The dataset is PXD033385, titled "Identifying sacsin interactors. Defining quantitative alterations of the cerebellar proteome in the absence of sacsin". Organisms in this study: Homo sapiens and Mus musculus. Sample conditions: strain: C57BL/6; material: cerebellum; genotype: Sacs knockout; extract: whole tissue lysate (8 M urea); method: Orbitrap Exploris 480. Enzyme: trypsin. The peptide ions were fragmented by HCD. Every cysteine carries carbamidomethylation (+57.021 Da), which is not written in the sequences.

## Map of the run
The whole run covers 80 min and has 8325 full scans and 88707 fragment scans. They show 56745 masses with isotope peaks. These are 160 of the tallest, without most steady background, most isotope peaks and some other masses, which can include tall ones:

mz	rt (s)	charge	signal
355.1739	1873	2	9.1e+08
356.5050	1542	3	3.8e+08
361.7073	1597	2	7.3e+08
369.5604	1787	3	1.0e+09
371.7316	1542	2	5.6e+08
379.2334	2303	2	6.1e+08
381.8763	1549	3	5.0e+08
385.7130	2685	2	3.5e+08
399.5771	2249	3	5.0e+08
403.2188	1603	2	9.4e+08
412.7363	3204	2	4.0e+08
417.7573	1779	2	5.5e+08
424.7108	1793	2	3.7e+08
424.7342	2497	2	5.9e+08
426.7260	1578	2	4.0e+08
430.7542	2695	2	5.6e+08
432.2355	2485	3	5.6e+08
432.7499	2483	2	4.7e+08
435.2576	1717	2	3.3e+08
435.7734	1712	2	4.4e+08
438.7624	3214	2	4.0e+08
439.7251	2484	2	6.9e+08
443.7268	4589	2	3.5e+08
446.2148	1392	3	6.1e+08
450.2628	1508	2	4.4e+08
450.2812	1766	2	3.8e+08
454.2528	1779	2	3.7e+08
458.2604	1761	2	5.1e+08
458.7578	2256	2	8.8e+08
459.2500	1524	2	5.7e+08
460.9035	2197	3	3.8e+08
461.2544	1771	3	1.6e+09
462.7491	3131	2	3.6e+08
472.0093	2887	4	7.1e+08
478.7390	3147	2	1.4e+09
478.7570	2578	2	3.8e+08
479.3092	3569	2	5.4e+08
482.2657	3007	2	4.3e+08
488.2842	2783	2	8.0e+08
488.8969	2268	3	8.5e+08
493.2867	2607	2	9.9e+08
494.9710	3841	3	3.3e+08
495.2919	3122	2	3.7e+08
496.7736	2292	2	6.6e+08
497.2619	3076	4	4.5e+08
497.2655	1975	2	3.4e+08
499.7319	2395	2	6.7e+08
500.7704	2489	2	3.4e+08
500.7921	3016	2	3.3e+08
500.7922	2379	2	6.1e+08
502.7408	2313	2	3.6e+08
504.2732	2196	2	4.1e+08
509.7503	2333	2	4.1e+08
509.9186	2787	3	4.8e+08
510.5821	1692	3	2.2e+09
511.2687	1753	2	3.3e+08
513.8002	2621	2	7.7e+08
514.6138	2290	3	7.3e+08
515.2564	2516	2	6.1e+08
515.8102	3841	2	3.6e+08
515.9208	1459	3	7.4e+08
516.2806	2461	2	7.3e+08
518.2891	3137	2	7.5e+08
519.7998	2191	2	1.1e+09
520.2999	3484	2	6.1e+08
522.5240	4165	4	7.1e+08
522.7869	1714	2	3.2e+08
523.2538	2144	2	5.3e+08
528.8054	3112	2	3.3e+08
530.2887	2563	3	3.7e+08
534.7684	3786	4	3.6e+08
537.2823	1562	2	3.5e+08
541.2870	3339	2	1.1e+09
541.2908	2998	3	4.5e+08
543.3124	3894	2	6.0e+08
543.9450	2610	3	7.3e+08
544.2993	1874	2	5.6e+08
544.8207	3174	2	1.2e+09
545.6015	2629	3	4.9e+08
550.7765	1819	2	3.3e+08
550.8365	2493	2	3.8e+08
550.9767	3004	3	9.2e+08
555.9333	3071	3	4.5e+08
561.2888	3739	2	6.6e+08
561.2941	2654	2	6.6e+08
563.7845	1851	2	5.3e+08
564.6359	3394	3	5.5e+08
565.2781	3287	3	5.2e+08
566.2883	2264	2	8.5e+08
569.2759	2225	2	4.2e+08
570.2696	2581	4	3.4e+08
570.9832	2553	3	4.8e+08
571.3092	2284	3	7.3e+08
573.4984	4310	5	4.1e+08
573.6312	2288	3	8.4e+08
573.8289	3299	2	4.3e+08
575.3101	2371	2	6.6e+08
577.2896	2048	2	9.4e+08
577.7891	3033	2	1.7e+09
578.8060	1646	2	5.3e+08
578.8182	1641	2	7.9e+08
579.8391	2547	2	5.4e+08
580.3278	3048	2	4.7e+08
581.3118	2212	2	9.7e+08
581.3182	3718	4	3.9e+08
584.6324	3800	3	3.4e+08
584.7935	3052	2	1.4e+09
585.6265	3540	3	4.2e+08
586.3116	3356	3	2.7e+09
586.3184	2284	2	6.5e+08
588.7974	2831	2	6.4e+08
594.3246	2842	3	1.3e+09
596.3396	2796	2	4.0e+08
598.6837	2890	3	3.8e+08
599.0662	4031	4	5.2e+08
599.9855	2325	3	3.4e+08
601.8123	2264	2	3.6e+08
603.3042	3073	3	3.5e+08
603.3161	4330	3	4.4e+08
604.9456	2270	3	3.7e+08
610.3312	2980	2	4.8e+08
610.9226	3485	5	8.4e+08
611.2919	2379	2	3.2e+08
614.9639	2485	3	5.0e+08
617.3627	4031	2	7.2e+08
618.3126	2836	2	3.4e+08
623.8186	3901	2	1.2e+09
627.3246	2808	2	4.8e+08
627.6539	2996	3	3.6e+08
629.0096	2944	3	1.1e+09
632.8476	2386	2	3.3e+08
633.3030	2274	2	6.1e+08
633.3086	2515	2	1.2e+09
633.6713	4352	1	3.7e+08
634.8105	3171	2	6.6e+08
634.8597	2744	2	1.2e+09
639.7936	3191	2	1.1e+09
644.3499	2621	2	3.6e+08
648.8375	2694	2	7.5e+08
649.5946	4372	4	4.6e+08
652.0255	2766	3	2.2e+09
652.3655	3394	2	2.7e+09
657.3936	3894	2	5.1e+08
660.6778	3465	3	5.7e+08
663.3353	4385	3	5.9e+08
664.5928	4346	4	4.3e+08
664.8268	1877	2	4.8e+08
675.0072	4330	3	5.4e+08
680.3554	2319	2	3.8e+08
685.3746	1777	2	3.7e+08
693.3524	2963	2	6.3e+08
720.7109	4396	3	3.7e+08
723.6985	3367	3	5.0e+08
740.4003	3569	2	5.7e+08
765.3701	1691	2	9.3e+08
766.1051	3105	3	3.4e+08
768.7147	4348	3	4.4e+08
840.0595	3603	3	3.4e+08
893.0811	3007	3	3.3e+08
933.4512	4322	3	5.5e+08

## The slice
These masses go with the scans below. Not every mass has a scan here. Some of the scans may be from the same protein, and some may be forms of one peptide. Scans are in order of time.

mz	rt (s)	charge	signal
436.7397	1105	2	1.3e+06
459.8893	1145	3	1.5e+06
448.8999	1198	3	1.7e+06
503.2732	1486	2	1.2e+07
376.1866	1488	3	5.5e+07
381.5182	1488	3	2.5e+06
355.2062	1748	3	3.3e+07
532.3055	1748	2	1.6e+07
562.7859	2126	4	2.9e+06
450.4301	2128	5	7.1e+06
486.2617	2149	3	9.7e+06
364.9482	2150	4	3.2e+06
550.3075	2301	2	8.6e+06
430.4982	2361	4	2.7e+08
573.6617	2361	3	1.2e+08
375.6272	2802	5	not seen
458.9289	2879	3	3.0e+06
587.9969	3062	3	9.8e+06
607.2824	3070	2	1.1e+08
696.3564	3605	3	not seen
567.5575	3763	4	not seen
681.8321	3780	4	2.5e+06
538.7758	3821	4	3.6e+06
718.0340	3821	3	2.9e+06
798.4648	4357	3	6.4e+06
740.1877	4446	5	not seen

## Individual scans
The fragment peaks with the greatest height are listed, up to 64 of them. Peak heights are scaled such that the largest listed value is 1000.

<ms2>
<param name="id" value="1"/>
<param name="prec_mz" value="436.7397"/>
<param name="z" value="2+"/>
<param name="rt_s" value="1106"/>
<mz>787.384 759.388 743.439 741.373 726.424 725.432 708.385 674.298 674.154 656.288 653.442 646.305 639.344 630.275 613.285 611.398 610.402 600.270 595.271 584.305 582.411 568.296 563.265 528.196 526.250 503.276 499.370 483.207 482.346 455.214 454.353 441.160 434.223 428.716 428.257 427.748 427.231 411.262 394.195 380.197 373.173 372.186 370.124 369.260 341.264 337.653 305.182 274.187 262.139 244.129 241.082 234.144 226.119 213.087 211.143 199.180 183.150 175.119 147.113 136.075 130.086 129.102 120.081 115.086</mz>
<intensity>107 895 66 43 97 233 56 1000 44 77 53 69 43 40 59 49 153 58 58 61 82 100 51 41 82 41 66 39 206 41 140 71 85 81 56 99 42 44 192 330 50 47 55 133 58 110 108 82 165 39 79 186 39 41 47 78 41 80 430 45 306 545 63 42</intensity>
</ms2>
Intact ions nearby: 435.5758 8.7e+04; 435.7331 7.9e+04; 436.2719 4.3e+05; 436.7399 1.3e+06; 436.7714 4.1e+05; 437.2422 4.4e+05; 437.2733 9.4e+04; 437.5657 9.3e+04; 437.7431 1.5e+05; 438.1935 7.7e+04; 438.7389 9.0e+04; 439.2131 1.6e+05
Annotation: 129.102 y1-H2O; 130.086 y1-NH3; 147.113 y1; 199.180 a2; 234.144 y2; 305.182 y3; 380.197 y7++; 434.223 y4; 455.214 internal-IT(-18.01)EE; 563.265 y5; 568.296 b5; 646.305 y6; 741.373 y7-H2O; 759.388 y7
Top candidate: LIT(-18.01)EEASK
Match confidence: 85%
Alternative assignments: something unlisted [15%]
Source protein: Isocitrate dehydrogenase [NAD] subunit alpha, mitochondrial (Idh3a, Q9D6R2)

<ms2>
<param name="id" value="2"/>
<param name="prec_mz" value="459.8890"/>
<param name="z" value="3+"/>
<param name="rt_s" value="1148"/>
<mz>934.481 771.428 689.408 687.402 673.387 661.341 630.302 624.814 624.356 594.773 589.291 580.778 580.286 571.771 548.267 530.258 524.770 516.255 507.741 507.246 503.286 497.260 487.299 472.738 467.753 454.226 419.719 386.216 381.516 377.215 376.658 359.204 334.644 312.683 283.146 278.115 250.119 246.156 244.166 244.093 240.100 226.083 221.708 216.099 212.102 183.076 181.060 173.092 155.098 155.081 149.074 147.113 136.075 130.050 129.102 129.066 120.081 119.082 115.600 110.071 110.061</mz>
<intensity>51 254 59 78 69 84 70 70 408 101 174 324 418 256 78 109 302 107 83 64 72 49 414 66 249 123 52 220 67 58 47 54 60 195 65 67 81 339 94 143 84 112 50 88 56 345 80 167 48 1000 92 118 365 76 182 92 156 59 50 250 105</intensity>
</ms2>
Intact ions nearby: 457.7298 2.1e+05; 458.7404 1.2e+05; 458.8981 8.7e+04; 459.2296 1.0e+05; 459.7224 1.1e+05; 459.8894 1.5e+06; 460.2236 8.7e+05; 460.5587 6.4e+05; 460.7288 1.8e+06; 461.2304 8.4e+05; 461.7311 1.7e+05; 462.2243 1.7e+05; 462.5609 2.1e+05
Annotation: 110.071 immonium H; 120.081 immonium F; 129.102 y1-H2O; 136.075 immonium Y; 147.113 y1; 173.092 a2; 183.076 b2-H2O; 216.099 internal-EN-CO; 226.083 internal-EN-H2O; 244.093 internal-EN; 244.166 y2; 250.119 internal-NY-CO; 278.115 internal-NY; 312.683 y5++; 377.215 y6-H2O++; 386.216 y6++; 467.753 y7++; 487.299 y4; 516.255 y8-NH3++; 524.770 y8++; 580.286 y9-H2O++; 580.778 y9-NH3++; 589.291 y9++; 624.356 y5; 624.814 y10++; 771.428 y6; 934.481 y7
Top candidate: EAENYFHSRPK
Match confidence: 99%
Source protein: Pyridoxine-5'-phosphate oxidase (Pnpo, Q91XF0)

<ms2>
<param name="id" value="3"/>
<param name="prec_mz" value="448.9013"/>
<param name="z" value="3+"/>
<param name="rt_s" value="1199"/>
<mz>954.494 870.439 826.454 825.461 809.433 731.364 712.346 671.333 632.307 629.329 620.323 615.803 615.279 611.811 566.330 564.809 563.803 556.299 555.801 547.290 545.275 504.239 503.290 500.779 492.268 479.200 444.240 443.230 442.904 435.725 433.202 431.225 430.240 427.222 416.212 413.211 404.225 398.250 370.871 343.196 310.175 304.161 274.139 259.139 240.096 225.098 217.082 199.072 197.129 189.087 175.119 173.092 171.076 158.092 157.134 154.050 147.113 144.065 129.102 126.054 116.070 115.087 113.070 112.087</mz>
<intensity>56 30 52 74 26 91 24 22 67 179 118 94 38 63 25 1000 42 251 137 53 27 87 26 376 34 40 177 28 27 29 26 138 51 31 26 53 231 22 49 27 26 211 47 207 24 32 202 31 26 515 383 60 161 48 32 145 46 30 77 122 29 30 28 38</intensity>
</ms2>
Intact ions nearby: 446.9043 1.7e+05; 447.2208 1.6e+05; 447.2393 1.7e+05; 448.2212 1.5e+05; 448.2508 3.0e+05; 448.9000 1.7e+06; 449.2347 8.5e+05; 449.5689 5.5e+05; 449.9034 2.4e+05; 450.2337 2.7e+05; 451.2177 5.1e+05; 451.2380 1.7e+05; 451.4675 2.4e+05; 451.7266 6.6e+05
Annotation: 112.087 immonium R-NH3; 158.092 y1-NH3; 175.119 y1; 189.087 a2; 199.072 b2-H2O; 217.082 b2; 304.161 y2; 398.250 internal-QIR; 433.202 y3; 435.725 y7-NH3++; 443.230 prec-NH3+++; 444.240 y7++; 492.268 y8-NH3++; 500.779 y8++; 504.239 y4; 555.801 y9-H2O++; 556.299 y9-NH3++; 564.809 y9++; 615.279 y5-NH3; 620.323 y10-H2O++; 629.329 y10++; 632.307 y5; 731.364 y6; 870.439 y7-NH3
Top candidate: SEQIRVQAEER
Match confidence: 99%
Source protein: ATPase family AAA domain-containing protein 3A (Atad3a, Q925I1)

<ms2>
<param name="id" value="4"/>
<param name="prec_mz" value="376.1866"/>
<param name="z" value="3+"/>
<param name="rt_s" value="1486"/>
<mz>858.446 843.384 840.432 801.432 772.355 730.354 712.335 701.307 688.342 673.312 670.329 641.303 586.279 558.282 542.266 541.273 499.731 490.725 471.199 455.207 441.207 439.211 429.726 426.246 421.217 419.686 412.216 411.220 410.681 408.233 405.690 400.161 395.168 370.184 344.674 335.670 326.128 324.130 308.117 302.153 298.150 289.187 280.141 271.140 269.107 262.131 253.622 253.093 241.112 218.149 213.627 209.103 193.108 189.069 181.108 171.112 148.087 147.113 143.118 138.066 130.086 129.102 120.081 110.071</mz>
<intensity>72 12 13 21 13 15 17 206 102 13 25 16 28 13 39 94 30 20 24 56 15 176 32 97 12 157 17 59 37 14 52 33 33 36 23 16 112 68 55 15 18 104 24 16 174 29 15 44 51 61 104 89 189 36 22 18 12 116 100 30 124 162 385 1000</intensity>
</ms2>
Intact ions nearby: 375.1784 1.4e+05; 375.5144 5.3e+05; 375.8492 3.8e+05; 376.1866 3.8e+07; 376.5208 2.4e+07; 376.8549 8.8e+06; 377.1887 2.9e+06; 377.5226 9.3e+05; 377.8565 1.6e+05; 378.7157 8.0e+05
Annotation: 110.071 immonium H; 120.081 immonium F; 129.102 y1-H2O; 130.086 y1-NH3; 143.118 internal-GL-CO; 147.113 y1; 171.112 internal-GL; 181.108 internal-HA-CO; 189.069 internal-MG; 209.103 internal-HA; 213.627 y4++; 218.149 y2; 241.112 a2; 253.093 internal-DH; 262.131 y5-H2O++; 269.107 b2; 271.140 y5++; 280.141 internal-HAA; 289.187 y3; 302.153 internal-MGL; 308.117 b3-H2O; 324.130 internal-DHA; 326.128 b3; 335.670 y6-H2O++; 344.674 y6++; 370.184 prec-H2O+++; 395.168 internal-DHAA; 400.161 internal-FDH; 408.233 y4-H2O; 410.681 b7-H2O++; 419.686 b7++; 421.217 y8-NH3++; 426.246 y4; 429.726 y8++; 439.211 b4; 455.207 b8++; 471.199 internal-FDHA; 490.725 b9++; 541.273 y5; 558.282 a5; 586.279 b5; 670.329 y6-H2O; 673.312 a6; 688.342 y6; 701.307 b6; 801.432 y7; 840.432 y8-H2O; 858.446 y8
Top candidate: HMGLFDHAAK
Match confidence: 99%
Source protein: Isocitrate dehydrogenase [NAD] subunit alpha, mitochondrial (Idh3a, Q9D6R2)

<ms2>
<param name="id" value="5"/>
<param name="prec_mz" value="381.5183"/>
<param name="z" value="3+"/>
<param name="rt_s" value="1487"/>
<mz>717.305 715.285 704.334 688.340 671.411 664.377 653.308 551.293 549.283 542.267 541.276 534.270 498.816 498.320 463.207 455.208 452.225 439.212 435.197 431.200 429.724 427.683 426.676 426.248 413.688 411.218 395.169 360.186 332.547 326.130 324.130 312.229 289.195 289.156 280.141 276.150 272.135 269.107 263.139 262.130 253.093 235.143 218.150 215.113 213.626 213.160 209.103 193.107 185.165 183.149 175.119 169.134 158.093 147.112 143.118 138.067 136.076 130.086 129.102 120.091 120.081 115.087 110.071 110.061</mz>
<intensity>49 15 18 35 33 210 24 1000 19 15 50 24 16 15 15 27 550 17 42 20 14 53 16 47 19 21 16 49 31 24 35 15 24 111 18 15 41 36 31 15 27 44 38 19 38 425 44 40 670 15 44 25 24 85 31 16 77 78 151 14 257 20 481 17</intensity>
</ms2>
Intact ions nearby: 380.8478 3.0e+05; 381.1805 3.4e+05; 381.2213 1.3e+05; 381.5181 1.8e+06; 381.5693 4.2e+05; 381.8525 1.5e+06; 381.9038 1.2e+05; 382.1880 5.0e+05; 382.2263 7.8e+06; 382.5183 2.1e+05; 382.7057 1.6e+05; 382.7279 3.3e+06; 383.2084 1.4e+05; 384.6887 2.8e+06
Compared with scan 4, the neutral mass is about 16.00 Da heavier. The peaks in common include scan 4's y1, y2, y4, y4++, y5, y6 and y8++. Moved by the same mass, divided by the ion's charge: scan 4's b4 to 455.208, b6 to 717.305, b7++ to 427.683, b8++ to 463.207.
Annotation: 110.071 immonium H; 120.081 immonium F; 129.102 y1-H2O; 130.086 y1-NH3; 147.112 y1; 213.626 y4++; 218.150 y2; 262.130 y5-H2O++; 280.141 internal-HAA; 324.130 internal-DHA; 360.186 prec-CH4SO+++; 395.169 internal-DHAA; 426.248 y4; 427.683 b7++; 429.724 y8++; 455.208 b4; 463.207 b8++; 541.276 y5; 653.308 b6-CH4SO; 688.340 y6; 717.305 b6
Top candidate: HM(+15.99)GLFDHAAK
Match confidence: 99%
Source protein: Isocitrate dehydrogenase [NAD] subunit alpha, mitochondrial (Idh3a, Q9D6R2)
Another precursor seems to contribute: VLVYGGR/2 at m/z 382.23, with 175.119 y1; 213.160 b2; 312.229 b3; 452.225 y4; 551.293 y5; 664.377 y6

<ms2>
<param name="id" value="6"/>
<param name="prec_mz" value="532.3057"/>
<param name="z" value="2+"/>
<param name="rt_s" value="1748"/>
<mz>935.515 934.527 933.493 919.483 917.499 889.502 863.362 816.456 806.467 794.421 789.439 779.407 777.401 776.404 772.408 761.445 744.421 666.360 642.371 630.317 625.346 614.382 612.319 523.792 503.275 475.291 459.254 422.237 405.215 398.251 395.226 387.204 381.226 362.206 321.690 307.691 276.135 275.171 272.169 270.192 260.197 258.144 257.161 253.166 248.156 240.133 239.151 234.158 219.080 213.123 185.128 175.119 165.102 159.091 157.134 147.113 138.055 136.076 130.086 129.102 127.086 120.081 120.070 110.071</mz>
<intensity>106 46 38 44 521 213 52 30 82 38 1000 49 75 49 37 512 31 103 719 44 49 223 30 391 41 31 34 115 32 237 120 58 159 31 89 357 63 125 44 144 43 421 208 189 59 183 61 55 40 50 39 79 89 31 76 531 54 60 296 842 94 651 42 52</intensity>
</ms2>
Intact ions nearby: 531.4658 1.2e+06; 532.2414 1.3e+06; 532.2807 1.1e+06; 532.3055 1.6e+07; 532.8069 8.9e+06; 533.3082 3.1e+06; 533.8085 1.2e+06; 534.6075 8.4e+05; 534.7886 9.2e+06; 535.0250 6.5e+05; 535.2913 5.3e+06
Annotation: 120.081 immonium F; 129.102 y1-H2O; 130.086 y1-NH3; 147.113 y1; 239.151 b4-H2O++; 248.156 b4++; 253.166 b2-NH3; 257.161 y2-H2O; 258.144 y2-NH3; 270.192 b2; 275.171 y2; 276.135 internal-FQ; 321.690 b5++; 381.226 b3-NH3; 395.226 b6++; 398.251 b3; 405.215 y3-NH3; 422.237 y3; 459.254 b7++; 523.792 prec-NH3++; 625.346 b5-NH3; 642.371 b5; 666.360 y5; 761.445 a6; 772.408 b6-NH3; 789.439 b6; 794.421 y6; 889.502 a7; 917.499 b7; 933.493 y7-NH3
Top candidate: LRQPFFQK
Match confidence: 99%
Source protein: Protein SET (Set, Q9EQU5) (or a close relative)

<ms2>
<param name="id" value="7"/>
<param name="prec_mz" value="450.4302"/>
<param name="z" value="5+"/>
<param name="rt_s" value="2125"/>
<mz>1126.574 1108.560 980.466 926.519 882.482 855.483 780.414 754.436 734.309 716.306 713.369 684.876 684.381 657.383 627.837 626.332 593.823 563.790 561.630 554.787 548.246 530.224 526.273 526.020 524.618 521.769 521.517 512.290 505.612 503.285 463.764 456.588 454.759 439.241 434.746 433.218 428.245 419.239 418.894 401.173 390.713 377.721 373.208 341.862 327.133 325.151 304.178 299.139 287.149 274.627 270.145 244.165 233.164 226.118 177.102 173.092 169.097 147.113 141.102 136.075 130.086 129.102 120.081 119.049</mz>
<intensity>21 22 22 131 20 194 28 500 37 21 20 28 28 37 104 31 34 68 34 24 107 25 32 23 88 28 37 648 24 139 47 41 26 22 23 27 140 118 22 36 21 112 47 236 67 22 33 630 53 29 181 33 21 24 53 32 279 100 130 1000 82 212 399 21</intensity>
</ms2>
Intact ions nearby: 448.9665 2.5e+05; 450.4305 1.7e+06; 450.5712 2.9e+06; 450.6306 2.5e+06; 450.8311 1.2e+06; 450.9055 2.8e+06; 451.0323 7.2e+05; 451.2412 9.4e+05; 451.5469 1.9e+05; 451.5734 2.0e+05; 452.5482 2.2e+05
Annotation: 120.081 immonium F; 129.102 y1-H2O; 130.086 y1-NH3; 147.113 y1; 274.627 b4++; 287.149 b2-NH3; 304.178 b2; 373.208 y3; 418.894 y10+++; 433.218 b3; 434.746 y7++; 456.588 y11+++; 505.612 y12+++; 524.618 y13+++; 548.246 b4; 554.787 y9-H2O++; 563.790 y9++; 627.837 y10++; 684.381 y11++; 716.306 b6-H2O; 734.309 b6; 1108.560 y9-H2O; 1126.574 y9
Top candidate: FREDEGFIKEEERPLPEK
Match confidence: 99%
Source protein: Potassium voltage-gated channel subfamily A member 1 (Kcna1, P16388)
Another precursor seems to contribute: YYPATPWRAPK/3 at m/z 450.57, with 244.165 y2; 327.133 b2; 657.383 y5; 754.436 y6; 855.483 y7; 926.519 y8

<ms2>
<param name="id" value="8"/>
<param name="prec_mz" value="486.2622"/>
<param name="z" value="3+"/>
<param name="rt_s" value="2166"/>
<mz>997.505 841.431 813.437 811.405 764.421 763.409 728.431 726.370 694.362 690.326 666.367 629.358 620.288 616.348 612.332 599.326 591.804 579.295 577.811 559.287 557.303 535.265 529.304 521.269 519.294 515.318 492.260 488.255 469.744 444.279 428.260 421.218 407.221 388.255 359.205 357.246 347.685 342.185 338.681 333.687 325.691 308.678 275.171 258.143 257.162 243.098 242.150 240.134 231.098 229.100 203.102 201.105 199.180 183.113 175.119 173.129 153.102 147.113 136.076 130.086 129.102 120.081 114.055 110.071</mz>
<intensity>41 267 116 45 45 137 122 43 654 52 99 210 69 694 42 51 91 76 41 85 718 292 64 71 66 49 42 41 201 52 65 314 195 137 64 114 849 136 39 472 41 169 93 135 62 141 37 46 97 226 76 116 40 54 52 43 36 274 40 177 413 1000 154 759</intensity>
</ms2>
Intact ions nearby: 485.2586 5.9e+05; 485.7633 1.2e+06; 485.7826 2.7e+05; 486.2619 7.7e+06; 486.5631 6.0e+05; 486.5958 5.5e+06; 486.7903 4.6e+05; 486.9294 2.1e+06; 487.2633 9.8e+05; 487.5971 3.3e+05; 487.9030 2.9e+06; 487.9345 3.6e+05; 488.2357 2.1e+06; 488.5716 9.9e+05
Annotation: 110.071 immonium H; 120.081 immonium F; 129.102 y1-H2O; 130.086 y1-NH3; 147.113 y1; 201.105 internal-PM-CO; 229.100 internal-PM; 242.150 internal-LQ; 257.162 y2-H2O; 258.143 y2-NH3; 275.171 y2; 308.678 y5++; 338.681 b6-H2O++; 342.185 internal-PML; 347.685 b6++; 388.255 y3; 421.218 b7++; 428.260 b4; 469.744 b8++; 519.294 y4; 535.265 b9++; 557.303 b5; 591.804 b10++; 599.326 y5-NH3; 616.348 y5; 666.367 a6; 694.362 b6; 763.409 y6; 813.437 a7; 841.431 b7
Top candidate: SRALEHFPMLQK
Match confidence: 99%
Source protein: Glycerol-3-phosphate dehydrogenase, mitochondrial (Gpd2, Q64521)

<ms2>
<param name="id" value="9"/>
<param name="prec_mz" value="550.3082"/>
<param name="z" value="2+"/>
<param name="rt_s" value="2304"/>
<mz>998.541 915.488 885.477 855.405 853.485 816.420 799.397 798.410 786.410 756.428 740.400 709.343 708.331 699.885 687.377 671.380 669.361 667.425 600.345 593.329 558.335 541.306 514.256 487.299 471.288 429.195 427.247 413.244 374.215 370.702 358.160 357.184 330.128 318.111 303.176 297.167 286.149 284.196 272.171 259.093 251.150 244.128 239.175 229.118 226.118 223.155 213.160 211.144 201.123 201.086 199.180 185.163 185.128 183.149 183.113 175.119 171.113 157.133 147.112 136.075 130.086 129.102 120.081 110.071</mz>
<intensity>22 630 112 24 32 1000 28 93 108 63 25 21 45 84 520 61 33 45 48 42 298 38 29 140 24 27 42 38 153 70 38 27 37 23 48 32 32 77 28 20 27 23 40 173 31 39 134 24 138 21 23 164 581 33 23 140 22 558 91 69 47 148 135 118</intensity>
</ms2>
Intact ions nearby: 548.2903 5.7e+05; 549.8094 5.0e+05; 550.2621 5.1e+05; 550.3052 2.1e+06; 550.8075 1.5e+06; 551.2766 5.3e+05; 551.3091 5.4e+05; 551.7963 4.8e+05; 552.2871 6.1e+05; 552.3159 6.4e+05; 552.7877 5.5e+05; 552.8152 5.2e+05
Annotation: 157.133 a2; 175.119 y1; 185.128 b2; 185.163 internal-LV-CO; 201.086 internal-EA; 201.123 internal-VE-CO; 213.160 internal-LV; 229.118 internal-VE; 259.093 internal-EE; 284.196 b3; 286.149 y2-NH3; 303.176 y2; 330.128 internal-EEA; 357.184 y3-NH3; 358.160 internal-VEE; 374.215 y3; 413.244 b4; 429.195 internal-VEEA; 487.299 y4; 541.306 prec-H2O++; 558.335 y5; 669.361 y6-H2O; 687.377 y6; 798.410 y7-H2O; 799.397 y7-NH3; 816.420 y7; 915.488 y8
Top candidate: ALVEEALAQR
Match confidence: 99%
Source protein: MYG1 exonuclease (Myg1, Q9JK81)

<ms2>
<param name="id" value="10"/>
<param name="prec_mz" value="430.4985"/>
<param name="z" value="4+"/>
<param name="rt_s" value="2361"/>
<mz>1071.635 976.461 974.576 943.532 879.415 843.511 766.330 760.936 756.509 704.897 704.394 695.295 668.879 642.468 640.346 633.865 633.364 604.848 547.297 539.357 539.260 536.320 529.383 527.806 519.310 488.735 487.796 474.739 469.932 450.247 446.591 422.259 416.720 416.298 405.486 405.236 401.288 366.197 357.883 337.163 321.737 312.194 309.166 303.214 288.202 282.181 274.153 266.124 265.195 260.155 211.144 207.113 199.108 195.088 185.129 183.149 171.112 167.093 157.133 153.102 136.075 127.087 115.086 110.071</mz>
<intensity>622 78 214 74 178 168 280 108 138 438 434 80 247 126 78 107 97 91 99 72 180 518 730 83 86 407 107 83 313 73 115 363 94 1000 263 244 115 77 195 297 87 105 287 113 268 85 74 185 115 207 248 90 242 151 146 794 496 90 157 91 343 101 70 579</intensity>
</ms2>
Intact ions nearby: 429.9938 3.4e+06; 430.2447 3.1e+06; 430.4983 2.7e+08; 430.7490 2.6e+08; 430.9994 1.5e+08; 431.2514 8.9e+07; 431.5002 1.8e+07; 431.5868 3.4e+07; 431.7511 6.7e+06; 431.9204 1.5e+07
Annotation: 110.071 immonium H; 157.133 internal-IA-CO; 167.093 internal-GH-CO; 171.112 a2; 183.149 internal-PI-CO; 185.129 internal-IA; 195.088 internal-GH; 199.108 b2; 211.144 internal-PI; 265.195 y4++; 266.124 internal-AGH; 282.181 internal-PIA; 303.214 y2; 312.194 b3; 321.737 y5++; 337.163 internal-AAGH; 357.883 y9+++; 405.236 y15++++; 405.486 y15++++ iso1; 416.298 y3; 416.720 b9++; 469.932 y13+++; 487.796 y8++; 527.806 y9-NH3++; 529.383 y4; 536.320 y9++; 539.260 b11++; 547.297 internal-PIAAGH; 604.848 y10++; 633.364 y11++; 633.865 y11++ iso1; 642.468 y5; 668.879 y12++; 704.394 y13++; 704.897 y13++ iso1; 756.509 y6; 760.936 y14++; 974.576 y8; 1071.635 y9
Top candidate: TPIAAGHPSMNLLLRK
Match confidence: 99%
Source protein: Isocitrate dehydrogenase [NAD] subunit alpha, mitochondrial (Idh3a, Q9D6R2)

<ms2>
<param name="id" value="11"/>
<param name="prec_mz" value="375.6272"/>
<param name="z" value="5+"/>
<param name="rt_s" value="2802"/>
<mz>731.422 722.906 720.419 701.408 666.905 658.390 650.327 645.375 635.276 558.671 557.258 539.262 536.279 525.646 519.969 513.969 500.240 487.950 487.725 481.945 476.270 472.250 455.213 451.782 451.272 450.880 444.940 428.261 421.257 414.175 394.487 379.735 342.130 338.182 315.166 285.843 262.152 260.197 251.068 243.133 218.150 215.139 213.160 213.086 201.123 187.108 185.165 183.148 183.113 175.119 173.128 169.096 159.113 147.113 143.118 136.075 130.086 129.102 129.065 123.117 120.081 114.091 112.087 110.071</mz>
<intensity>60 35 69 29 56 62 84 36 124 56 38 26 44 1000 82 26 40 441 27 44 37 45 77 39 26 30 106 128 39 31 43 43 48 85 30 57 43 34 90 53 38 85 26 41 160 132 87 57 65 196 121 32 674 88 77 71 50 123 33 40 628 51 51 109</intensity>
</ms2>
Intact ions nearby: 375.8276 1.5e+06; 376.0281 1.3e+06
Annotation: 110.071 immonium H; 112.087 immonium R-NH3; 159.113 internal-SV-CO; 169.096 internal-SV-H2O; 173.128 a2; 175.119 y1; 183.113 b2-H2O; 185.165 internal-VL-CO; 187.108 internal-SV; 201.123 b2; 213.160 internal-VL; 215.139 internal-LE-CO; 243.133 internal-LE; 285.843 y7+++; 315.166 internal-QVS; 379.735 y6++; 421.257 y10+++; 428.261 y7++; 444.940 y11+++; 487.950 y12+++; 525.646 y13+++; 558.671 y14+++; 645.375 y5; 658.390 y11-NH3++; 666.905 y11++; 720.419 b13-NH3++; 722.906 y12-NH3++; 731.422 y12++
Top candidate: ISVLEALRHPIQVSRR
Match confidence: 99%
Source protein: ATPase family AAA domain-containing protein 3A (Atad3a, Q925I1)

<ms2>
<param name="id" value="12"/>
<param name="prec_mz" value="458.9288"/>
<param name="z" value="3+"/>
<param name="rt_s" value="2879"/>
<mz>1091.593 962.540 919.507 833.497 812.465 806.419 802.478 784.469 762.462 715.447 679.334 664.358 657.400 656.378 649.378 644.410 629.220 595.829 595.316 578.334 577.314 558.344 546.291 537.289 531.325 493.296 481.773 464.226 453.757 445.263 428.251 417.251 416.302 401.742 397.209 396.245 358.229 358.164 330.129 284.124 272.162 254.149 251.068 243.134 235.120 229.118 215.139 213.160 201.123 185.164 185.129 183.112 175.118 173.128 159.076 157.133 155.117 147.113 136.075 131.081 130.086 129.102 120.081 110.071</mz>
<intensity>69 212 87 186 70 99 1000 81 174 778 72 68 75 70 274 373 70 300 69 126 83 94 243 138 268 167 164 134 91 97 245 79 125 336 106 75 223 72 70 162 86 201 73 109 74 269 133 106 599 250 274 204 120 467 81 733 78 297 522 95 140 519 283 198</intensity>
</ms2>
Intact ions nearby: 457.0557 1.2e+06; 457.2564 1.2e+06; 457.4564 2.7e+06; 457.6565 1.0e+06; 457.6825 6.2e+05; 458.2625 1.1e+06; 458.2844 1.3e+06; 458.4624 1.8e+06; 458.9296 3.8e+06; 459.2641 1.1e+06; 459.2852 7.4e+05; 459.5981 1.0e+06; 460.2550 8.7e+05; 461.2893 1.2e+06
Against scan 9, the neutral mass is about 275.16 Da heavier. Recurring here: that scan's b2. Shifted by that mass: that scan's y2 to 578.334 (y4 here), y3 to 649.378 (y5 here), y4 to 762.462 (y6 here), y5 to 833.497 (y7 here), y6 to 962.540 (y8 here).
Annotation: 120.081 immonium F; 129.102 y1-H2O; 130.086 y1-NH3; 147.113 y1; 157.133 a2; 185.129 b2; 330.129 internal-EEA; 417.251 y7++; 481.773 y8++; 537.289 y9-H2O++; 546.291 y9++; 578.334 y4; 595.829 y10++; 649.378 y5; 762.462 y6; 833.497 y7; 962.540 y8; 1091.593 y9
Top candidate: ALVEEALAQRFK
Match confidence: 99%
Source protein: MYG1 exonuclease (Myg1, Q9JK81)

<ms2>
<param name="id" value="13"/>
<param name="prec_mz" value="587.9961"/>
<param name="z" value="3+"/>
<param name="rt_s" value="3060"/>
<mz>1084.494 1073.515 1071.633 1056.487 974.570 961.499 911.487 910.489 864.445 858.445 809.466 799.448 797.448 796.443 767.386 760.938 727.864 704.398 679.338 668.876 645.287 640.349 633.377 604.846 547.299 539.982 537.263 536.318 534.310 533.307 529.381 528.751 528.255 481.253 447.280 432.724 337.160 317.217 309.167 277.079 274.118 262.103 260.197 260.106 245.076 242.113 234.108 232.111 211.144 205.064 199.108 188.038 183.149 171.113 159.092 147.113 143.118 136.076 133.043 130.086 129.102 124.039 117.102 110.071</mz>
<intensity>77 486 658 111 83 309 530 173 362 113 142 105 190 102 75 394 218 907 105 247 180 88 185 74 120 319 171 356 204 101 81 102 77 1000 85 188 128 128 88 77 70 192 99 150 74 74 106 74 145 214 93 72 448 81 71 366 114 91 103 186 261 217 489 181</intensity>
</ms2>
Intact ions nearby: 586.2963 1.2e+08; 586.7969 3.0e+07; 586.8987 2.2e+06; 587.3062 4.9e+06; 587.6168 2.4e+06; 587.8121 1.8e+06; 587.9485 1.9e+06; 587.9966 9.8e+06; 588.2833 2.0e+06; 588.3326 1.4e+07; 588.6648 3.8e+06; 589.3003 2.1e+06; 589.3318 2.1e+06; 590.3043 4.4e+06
Relative to scan 10, this peptide measures about 43.00 Da heavier. Shared peaks include scan 10's y4, y8, y9, y9++, y10++, y12++, y13++ and y14++. Moved by the same mass: scan 10's b2 to 242.113.
Annotation: 110.071 immonium H; 129.102 y1-H2O; 130.086 y1-NH3; 147.113 y1; 242.113 b2; 337.160 internal-AAGH; 529.381 y4; 536.318 y9++; 539.982 y15+++; 547.299 internal-PIAAGH; 604.846 y10++; 668.876 y12++; 704.398 y13++; 760.938 y14++; 809.466 y15++; 974.570 y8; 1071.633 y9
Top candidate: (+43.01)-TPIAAGHPSMNLLLRK
Match confidence: 80%
Alternative assignments: something unlisted [20%]
Source protein: Isocitrate dehydrogenase [NAD] subunit alpha, mitochondrial (Idh3a, Q9D6R2), if the peptide is right

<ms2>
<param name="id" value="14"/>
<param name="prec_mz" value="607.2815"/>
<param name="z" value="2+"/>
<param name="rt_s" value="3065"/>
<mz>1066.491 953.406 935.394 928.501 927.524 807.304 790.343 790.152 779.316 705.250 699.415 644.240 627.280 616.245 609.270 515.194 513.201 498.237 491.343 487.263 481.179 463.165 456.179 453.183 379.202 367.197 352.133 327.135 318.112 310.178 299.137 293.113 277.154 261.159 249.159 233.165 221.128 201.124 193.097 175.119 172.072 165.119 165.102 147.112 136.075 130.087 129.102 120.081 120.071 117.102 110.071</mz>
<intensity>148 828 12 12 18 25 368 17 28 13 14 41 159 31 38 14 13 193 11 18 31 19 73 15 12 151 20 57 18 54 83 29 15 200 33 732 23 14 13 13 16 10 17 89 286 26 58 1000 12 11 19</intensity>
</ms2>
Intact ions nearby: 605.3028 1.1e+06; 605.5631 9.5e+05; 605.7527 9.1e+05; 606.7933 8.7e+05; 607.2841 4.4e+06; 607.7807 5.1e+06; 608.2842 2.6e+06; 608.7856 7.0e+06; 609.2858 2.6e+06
Annotation: 120.081 immonium F; 129.102 y1-H2O; 130.087 y1-NH3; 136.075 immonium Y; 147.112 y1; 233.165 a2; 249.159 internal-LY-CO; 261.159 b2; 277.154 internal-LY; 293.113 internal-YE; 299.137 internal-YY-CO; 310.178 y2; 318.112 internal-EMG; 327.135 internal-YY; 352.133 internal-MGY; 367.197 y3; 456.179 internal-YYE; 498.237 y4; 609.270 y5-H2O; 627.280 y5; 790.343 y6; 935.394 y7-H2O; 953.406 y7; 1066.491 y8
Top candidate: FLYYEMGYK
Match confidence: 99%
Source protein: Glycerol-3-phosphate dehydrogenase, mitochondrial (Gpd2, Q64521)

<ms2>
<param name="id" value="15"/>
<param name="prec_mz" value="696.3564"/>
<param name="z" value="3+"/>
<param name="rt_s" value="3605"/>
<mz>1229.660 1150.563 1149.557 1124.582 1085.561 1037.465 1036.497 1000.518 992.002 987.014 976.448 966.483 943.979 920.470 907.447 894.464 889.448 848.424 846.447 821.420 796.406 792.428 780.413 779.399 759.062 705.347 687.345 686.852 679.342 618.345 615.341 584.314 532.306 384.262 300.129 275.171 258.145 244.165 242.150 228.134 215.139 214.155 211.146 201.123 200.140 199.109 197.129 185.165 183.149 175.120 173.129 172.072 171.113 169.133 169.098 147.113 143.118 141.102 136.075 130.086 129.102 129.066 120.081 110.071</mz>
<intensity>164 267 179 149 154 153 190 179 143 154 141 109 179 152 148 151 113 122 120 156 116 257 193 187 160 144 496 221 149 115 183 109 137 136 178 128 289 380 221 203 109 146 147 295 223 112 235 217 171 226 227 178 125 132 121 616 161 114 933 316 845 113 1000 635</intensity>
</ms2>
Annotation: 110.071 immonium H; 120.081 immonium F; 129.102 y1-H2O; 130.086 y1-NH3; 147.113 y1; 172.072 b2; 258.145 y2-NH3; 275.171 y2; 300.129 b3; 532.306 y5; 615.341 y6-CH4SO; 679.342 y6; 780.413 y13++; 792.428 y7; 894.464 y15++; 987.014 y17++; 1037.465 b9-NH3; 1149.557 b10-H2O; 1150.563 b10-NH3
Top candidate: NGQVELHEFLQLM(+15.99)SAVQK
Match confidence: 99%
Source protein: Glycerol-3-phosphate dehydrogenase, mitochondrial (Gpd2, Q64521)

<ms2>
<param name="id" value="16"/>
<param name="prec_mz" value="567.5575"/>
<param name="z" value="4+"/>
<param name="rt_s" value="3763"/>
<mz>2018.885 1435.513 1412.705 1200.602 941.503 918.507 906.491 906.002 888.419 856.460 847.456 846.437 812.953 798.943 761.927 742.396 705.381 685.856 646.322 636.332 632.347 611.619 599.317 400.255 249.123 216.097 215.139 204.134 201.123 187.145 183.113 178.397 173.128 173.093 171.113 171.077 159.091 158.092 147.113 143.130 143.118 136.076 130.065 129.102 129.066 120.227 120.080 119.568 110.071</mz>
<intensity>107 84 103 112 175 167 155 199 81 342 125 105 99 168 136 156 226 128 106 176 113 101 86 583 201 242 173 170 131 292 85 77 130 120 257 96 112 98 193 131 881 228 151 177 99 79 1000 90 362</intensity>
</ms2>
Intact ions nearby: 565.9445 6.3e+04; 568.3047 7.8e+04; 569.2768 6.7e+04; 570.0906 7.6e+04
Annotation: 110.071 immonium H; 120.080 immonium F; 129.102 y1-H2O; 143.118 a2; 147.113 y1; 171.113 b2; 173.093 internal-TA; 216.097 internal-NT; 400.255 y4; 636.332 y12++; 685.856 y13++; 742.396 y14++; 798.943 y15++; 847.456 y16-H2O++; 856.460 y16++; 906.002 y17++; 941.503 y18++; 1200.602 y11
Top candidate: AVNTAVDLIVAHFGTSRDPGVK
Match confidence: 99%
Source protein: AP-4 complex accessory subunit RUSC2 (Rusc2, Q80U22)

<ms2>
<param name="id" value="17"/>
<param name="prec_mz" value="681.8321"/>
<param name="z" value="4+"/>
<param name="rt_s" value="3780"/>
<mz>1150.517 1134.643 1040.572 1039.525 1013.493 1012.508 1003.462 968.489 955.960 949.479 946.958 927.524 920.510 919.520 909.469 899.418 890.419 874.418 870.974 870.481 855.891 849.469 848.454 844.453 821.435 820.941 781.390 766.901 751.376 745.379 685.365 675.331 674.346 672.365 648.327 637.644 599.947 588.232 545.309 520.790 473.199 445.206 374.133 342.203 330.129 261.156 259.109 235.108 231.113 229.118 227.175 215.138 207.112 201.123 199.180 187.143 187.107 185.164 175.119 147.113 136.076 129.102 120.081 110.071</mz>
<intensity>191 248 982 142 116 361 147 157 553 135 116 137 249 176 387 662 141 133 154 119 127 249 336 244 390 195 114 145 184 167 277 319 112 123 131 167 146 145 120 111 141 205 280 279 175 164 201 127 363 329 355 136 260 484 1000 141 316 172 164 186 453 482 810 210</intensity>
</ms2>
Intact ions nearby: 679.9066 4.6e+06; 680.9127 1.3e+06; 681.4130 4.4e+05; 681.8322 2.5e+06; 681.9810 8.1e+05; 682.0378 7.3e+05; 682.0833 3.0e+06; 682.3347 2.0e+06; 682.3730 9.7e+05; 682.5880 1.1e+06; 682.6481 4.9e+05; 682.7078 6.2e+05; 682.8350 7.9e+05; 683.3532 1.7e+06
Annotation: 110.071 immonium H; 120.081 immonium F; 129.102 y1-H2O; 147.113 y1; 231.113 a2; 259.109 b2; 261.156 y2; 330.129 internal-DVD; 342.203 internal-DIL; 374.133 b3; 445.206 a4; 473.199 b4; 588.232 b5; 599.947 y15+++; 637.644 y16+++; 675.331 y17+++; 751.376 y19+++; 855.891 y14++; 874.418 y7; 890.419 y15-H2O++; 899.418 y15++; 909.469 b8-H2O; 946.958 y16-H2O++; 955.960 y16++; 1003.462 y8; 1012.508 y17++; 1150.517 y9
Top candidate: (-17.03)-QFDVDILISGHTHKFEAFEHENK
Match confidence: 99%
Source protein: Vacuolar protein sorting-associated protein 29 (Vps29, Q9QZ88)

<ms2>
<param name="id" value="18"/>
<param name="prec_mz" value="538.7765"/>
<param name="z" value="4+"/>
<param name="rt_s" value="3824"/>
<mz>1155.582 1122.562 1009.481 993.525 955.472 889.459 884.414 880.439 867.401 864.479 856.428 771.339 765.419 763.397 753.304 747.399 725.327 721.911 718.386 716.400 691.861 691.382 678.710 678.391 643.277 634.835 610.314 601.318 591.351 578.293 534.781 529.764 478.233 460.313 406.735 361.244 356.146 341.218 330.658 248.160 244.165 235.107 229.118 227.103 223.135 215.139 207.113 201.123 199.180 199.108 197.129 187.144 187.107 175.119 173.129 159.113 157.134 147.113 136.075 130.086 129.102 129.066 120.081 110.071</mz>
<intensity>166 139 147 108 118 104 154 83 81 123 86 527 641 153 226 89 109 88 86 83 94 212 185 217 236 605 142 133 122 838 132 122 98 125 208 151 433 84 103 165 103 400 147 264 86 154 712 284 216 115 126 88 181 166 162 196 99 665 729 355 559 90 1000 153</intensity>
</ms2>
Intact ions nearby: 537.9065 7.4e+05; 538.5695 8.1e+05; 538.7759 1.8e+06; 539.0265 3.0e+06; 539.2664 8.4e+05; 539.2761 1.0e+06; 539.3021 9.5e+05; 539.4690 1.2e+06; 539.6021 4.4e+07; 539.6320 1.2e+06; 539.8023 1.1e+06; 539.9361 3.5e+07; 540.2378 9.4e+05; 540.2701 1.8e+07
Annotation: 120.081 immonium F; 129.102 y1-H2O; 130.086 y1-NH3; 147.113 y1; 478.233 y7++; 534.781 y8++; 578.293 y9++; 634.835 y10++; 643.277 b5; 691.382 y11++; 771.339 b6; 856.428 b14-H2O++; 867.401 b7-NH3; 884.414 b7; 955.472 y7; 1155.582 y9
Top candidate: NNREEQIISLFRDNFEK
Match confidence: 90%
Source protein: Endoribonuclease LACTB2 (Lactb2, Q99KR3)
Another precursor seems to contribute: SFYPEEVSSMVLTK/3 at m/z 539.60, with 235.107 b2; 248.160 y2; 361.244 y3; 460.313 y4; 591.351 y5; 753.304 b6; 765.419 y7; 993.525 y9

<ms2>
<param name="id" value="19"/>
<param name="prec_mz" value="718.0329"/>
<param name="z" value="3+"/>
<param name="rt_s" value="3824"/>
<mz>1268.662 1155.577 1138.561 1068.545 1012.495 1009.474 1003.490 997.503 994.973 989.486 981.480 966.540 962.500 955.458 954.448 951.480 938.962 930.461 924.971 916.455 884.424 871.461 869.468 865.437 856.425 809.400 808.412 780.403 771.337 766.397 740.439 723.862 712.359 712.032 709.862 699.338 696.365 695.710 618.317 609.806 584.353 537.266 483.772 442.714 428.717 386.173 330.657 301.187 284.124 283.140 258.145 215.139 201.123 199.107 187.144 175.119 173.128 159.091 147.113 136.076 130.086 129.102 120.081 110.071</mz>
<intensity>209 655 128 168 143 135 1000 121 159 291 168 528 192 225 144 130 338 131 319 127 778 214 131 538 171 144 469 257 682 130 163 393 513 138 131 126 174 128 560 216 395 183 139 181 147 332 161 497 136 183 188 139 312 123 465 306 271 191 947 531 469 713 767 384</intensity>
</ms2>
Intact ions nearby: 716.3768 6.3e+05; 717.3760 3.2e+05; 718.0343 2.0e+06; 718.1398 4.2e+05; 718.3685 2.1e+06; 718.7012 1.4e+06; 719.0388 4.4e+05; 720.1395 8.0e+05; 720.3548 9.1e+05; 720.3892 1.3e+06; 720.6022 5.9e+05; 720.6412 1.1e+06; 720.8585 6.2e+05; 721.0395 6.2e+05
The same neutral mass as scan 18, in a different charge state and at about the same time. Recurring here: that scan's b6, b7, y1, y7 and y9.
Annotation: 120.081 immonium F; 129.102 y1-H2O; 130.086 y1-NH3; 147.113 y1; 173.128 internal-IS-CO; 201.123 internal-IS; 258.145 y2-H2O; 386.173 b6++; 442.714 b7++; 537.266 y4; 712.032 prec-H2O+++; 712.359 prec-NH3+++; 771.337 b6; 808.412 b13++; 856.425 b14-H2O++; 865.437 b14++; 884.424 b7; 930.461 b15-NH3++; 938.962 b15++; 955.458 y7; 962.500 y15++; 994.973 b16-NH3++; 997.503 b8; 1003.490 b16++; 1068.545 y8; 1138.561 y9-NH3; 1155.577 y9; 1268.662 y10
Top candidate: NNREEQIISLFRDNFEK
Match confidence: 99%
Source protein: Endoribonuclease LACTB2 (Lactb2, Q99KR3)

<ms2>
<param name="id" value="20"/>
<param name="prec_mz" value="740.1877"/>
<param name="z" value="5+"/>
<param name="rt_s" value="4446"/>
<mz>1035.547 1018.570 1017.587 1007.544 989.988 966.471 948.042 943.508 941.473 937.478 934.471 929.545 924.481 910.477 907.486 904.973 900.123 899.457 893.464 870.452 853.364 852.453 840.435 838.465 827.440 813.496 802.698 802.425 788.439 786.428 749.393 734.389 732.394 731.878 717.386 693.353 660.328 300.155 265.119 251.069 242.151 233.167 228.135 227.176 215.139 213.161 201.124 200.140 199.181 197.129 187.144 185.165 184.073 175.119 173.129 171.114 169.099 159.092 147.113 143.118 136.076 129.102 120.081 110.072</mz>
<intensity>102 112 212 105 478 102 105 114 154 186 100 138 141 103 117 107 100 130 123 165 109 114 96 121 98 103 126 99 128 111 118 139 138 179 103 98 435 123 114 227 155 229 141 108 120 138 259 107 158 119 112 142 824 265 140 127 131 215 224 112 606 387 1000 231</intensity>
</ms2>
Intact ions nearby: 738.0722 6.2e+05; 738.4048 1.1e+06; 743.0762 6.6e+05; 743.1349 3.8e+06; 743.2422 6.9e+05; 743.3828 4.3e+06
Annotation: 129.102 a2; 136.076 immonium Y; 175.119 y1; 802.425 y7; 899.457 y8; 910.477 b18++
Top candidate: GVNIGGAGSYIYEKPLAEGPQVTGPIEVPAARAEER with an M+1 precursor
Match confidence: 45%
Alternative assignments: something unlisted [55%]
Source protein: Cysteine-rich protein 2 (CRIP2, P52943, Homo sapiens), if the peptide is right

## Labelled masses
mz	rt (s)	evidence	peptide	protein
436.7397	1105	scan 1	LIT(-18.01)EEASK	Idh3a
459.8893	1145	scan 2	EAENYFHSRPK	Pnpo
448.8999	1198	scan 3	SEQIRVQAEER	Atad3a
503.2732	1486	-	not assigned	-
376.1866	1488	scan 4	HMGLFDHAAK	Idh3a
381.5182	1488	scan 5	HM(+15.99)GLFDHAAK	Idh3a
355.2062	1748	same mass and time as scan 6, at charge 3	LRQPFFQK	Set (or a close relative)
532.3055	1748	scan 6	LRQPFFQK	Set (or a close relative)
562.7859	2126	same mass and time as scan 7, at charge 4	FREDEGFIKEEERPLPEK	Kcna1
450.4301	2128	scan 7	FREDEGFIKEEERPLPEK	Kcna1
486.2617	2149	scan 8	SRALEHFPMLQK	Gpd2
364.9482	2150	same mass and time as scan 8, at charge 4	SRALEHFPMLQK	Gpd2
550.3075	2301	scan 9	ALVEEALAQR	Myg1
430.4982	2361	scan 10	TPIAAGHPSMNLLLRK	Idh3a
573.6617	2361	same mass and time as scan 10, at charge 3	TPIAAGHPSMNLLLRK	Idh3a
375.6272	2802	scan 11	ISVLEALRHPIQVSRR	Atad3a
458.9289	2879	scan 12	ALVEEALAQRFK	Myg1
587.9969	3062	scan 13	(+43.01)-TPIAAGHPSMNLLLRK (uncertain)	Idh3a, if the peptide is right
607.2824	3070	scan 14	FLYYEMGYK	Gpd2
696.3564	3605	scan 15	NGQVELHEFLQLM(+15.99)SAVQK	Gpd2
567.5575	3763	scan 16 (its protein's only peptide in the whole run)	AVNTAVDLIVAHFGTSRDPGVK	Rusc2 (rests on one peptide)
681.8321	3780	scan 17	(-17.03)-QFDVDILISGHTHKFEAFEHENK	Vps29
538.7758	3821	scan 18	NNREEQIISLFRDNFEK	Lactb2
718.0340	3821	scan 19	NNREEQIISLFRDNFEK	Lactb2
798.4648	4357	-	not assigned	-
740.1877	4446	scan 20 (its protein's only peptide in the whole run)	GVNIGGAGSYIYEKPLAEGPQVTGPIEVPAARAEER with an M+1 precursor (only a guess)	CRIP2, if the peptide is right (rests on one peptide)

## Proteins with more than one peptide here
- Scans 1, 4, 5 and 10: 3 peptides of Isocitrate dehydrogenase [NAD] subunit alpha, mitochondrial (Idh3a, Q9D6R2). These scans cover residues 101-116, 170-177 and 317-326 of its 366 residues. Scan 13 may belong here too.
- Scans 3 and 11: 2 peptides of ATPase family AAA domain-containing protein 3A (Atad3a, Q925I1). These scans cover residues 104-114 and 290-305 of its 591 residues.
- Scans 8, 14 and 15: 3 peptides of Glycerol-3-phosphate dehydrogenase, mitochondrial (Gpd2, Q64521). These scans cover residues 198-209, 598-606 and 676-693 of its 727 residues.
- Scans 9 and 12: 2 peptides of MYG1 exonuclease (Myg1, Q9JK81). These scans cover residues 243-254 of its 380 residues.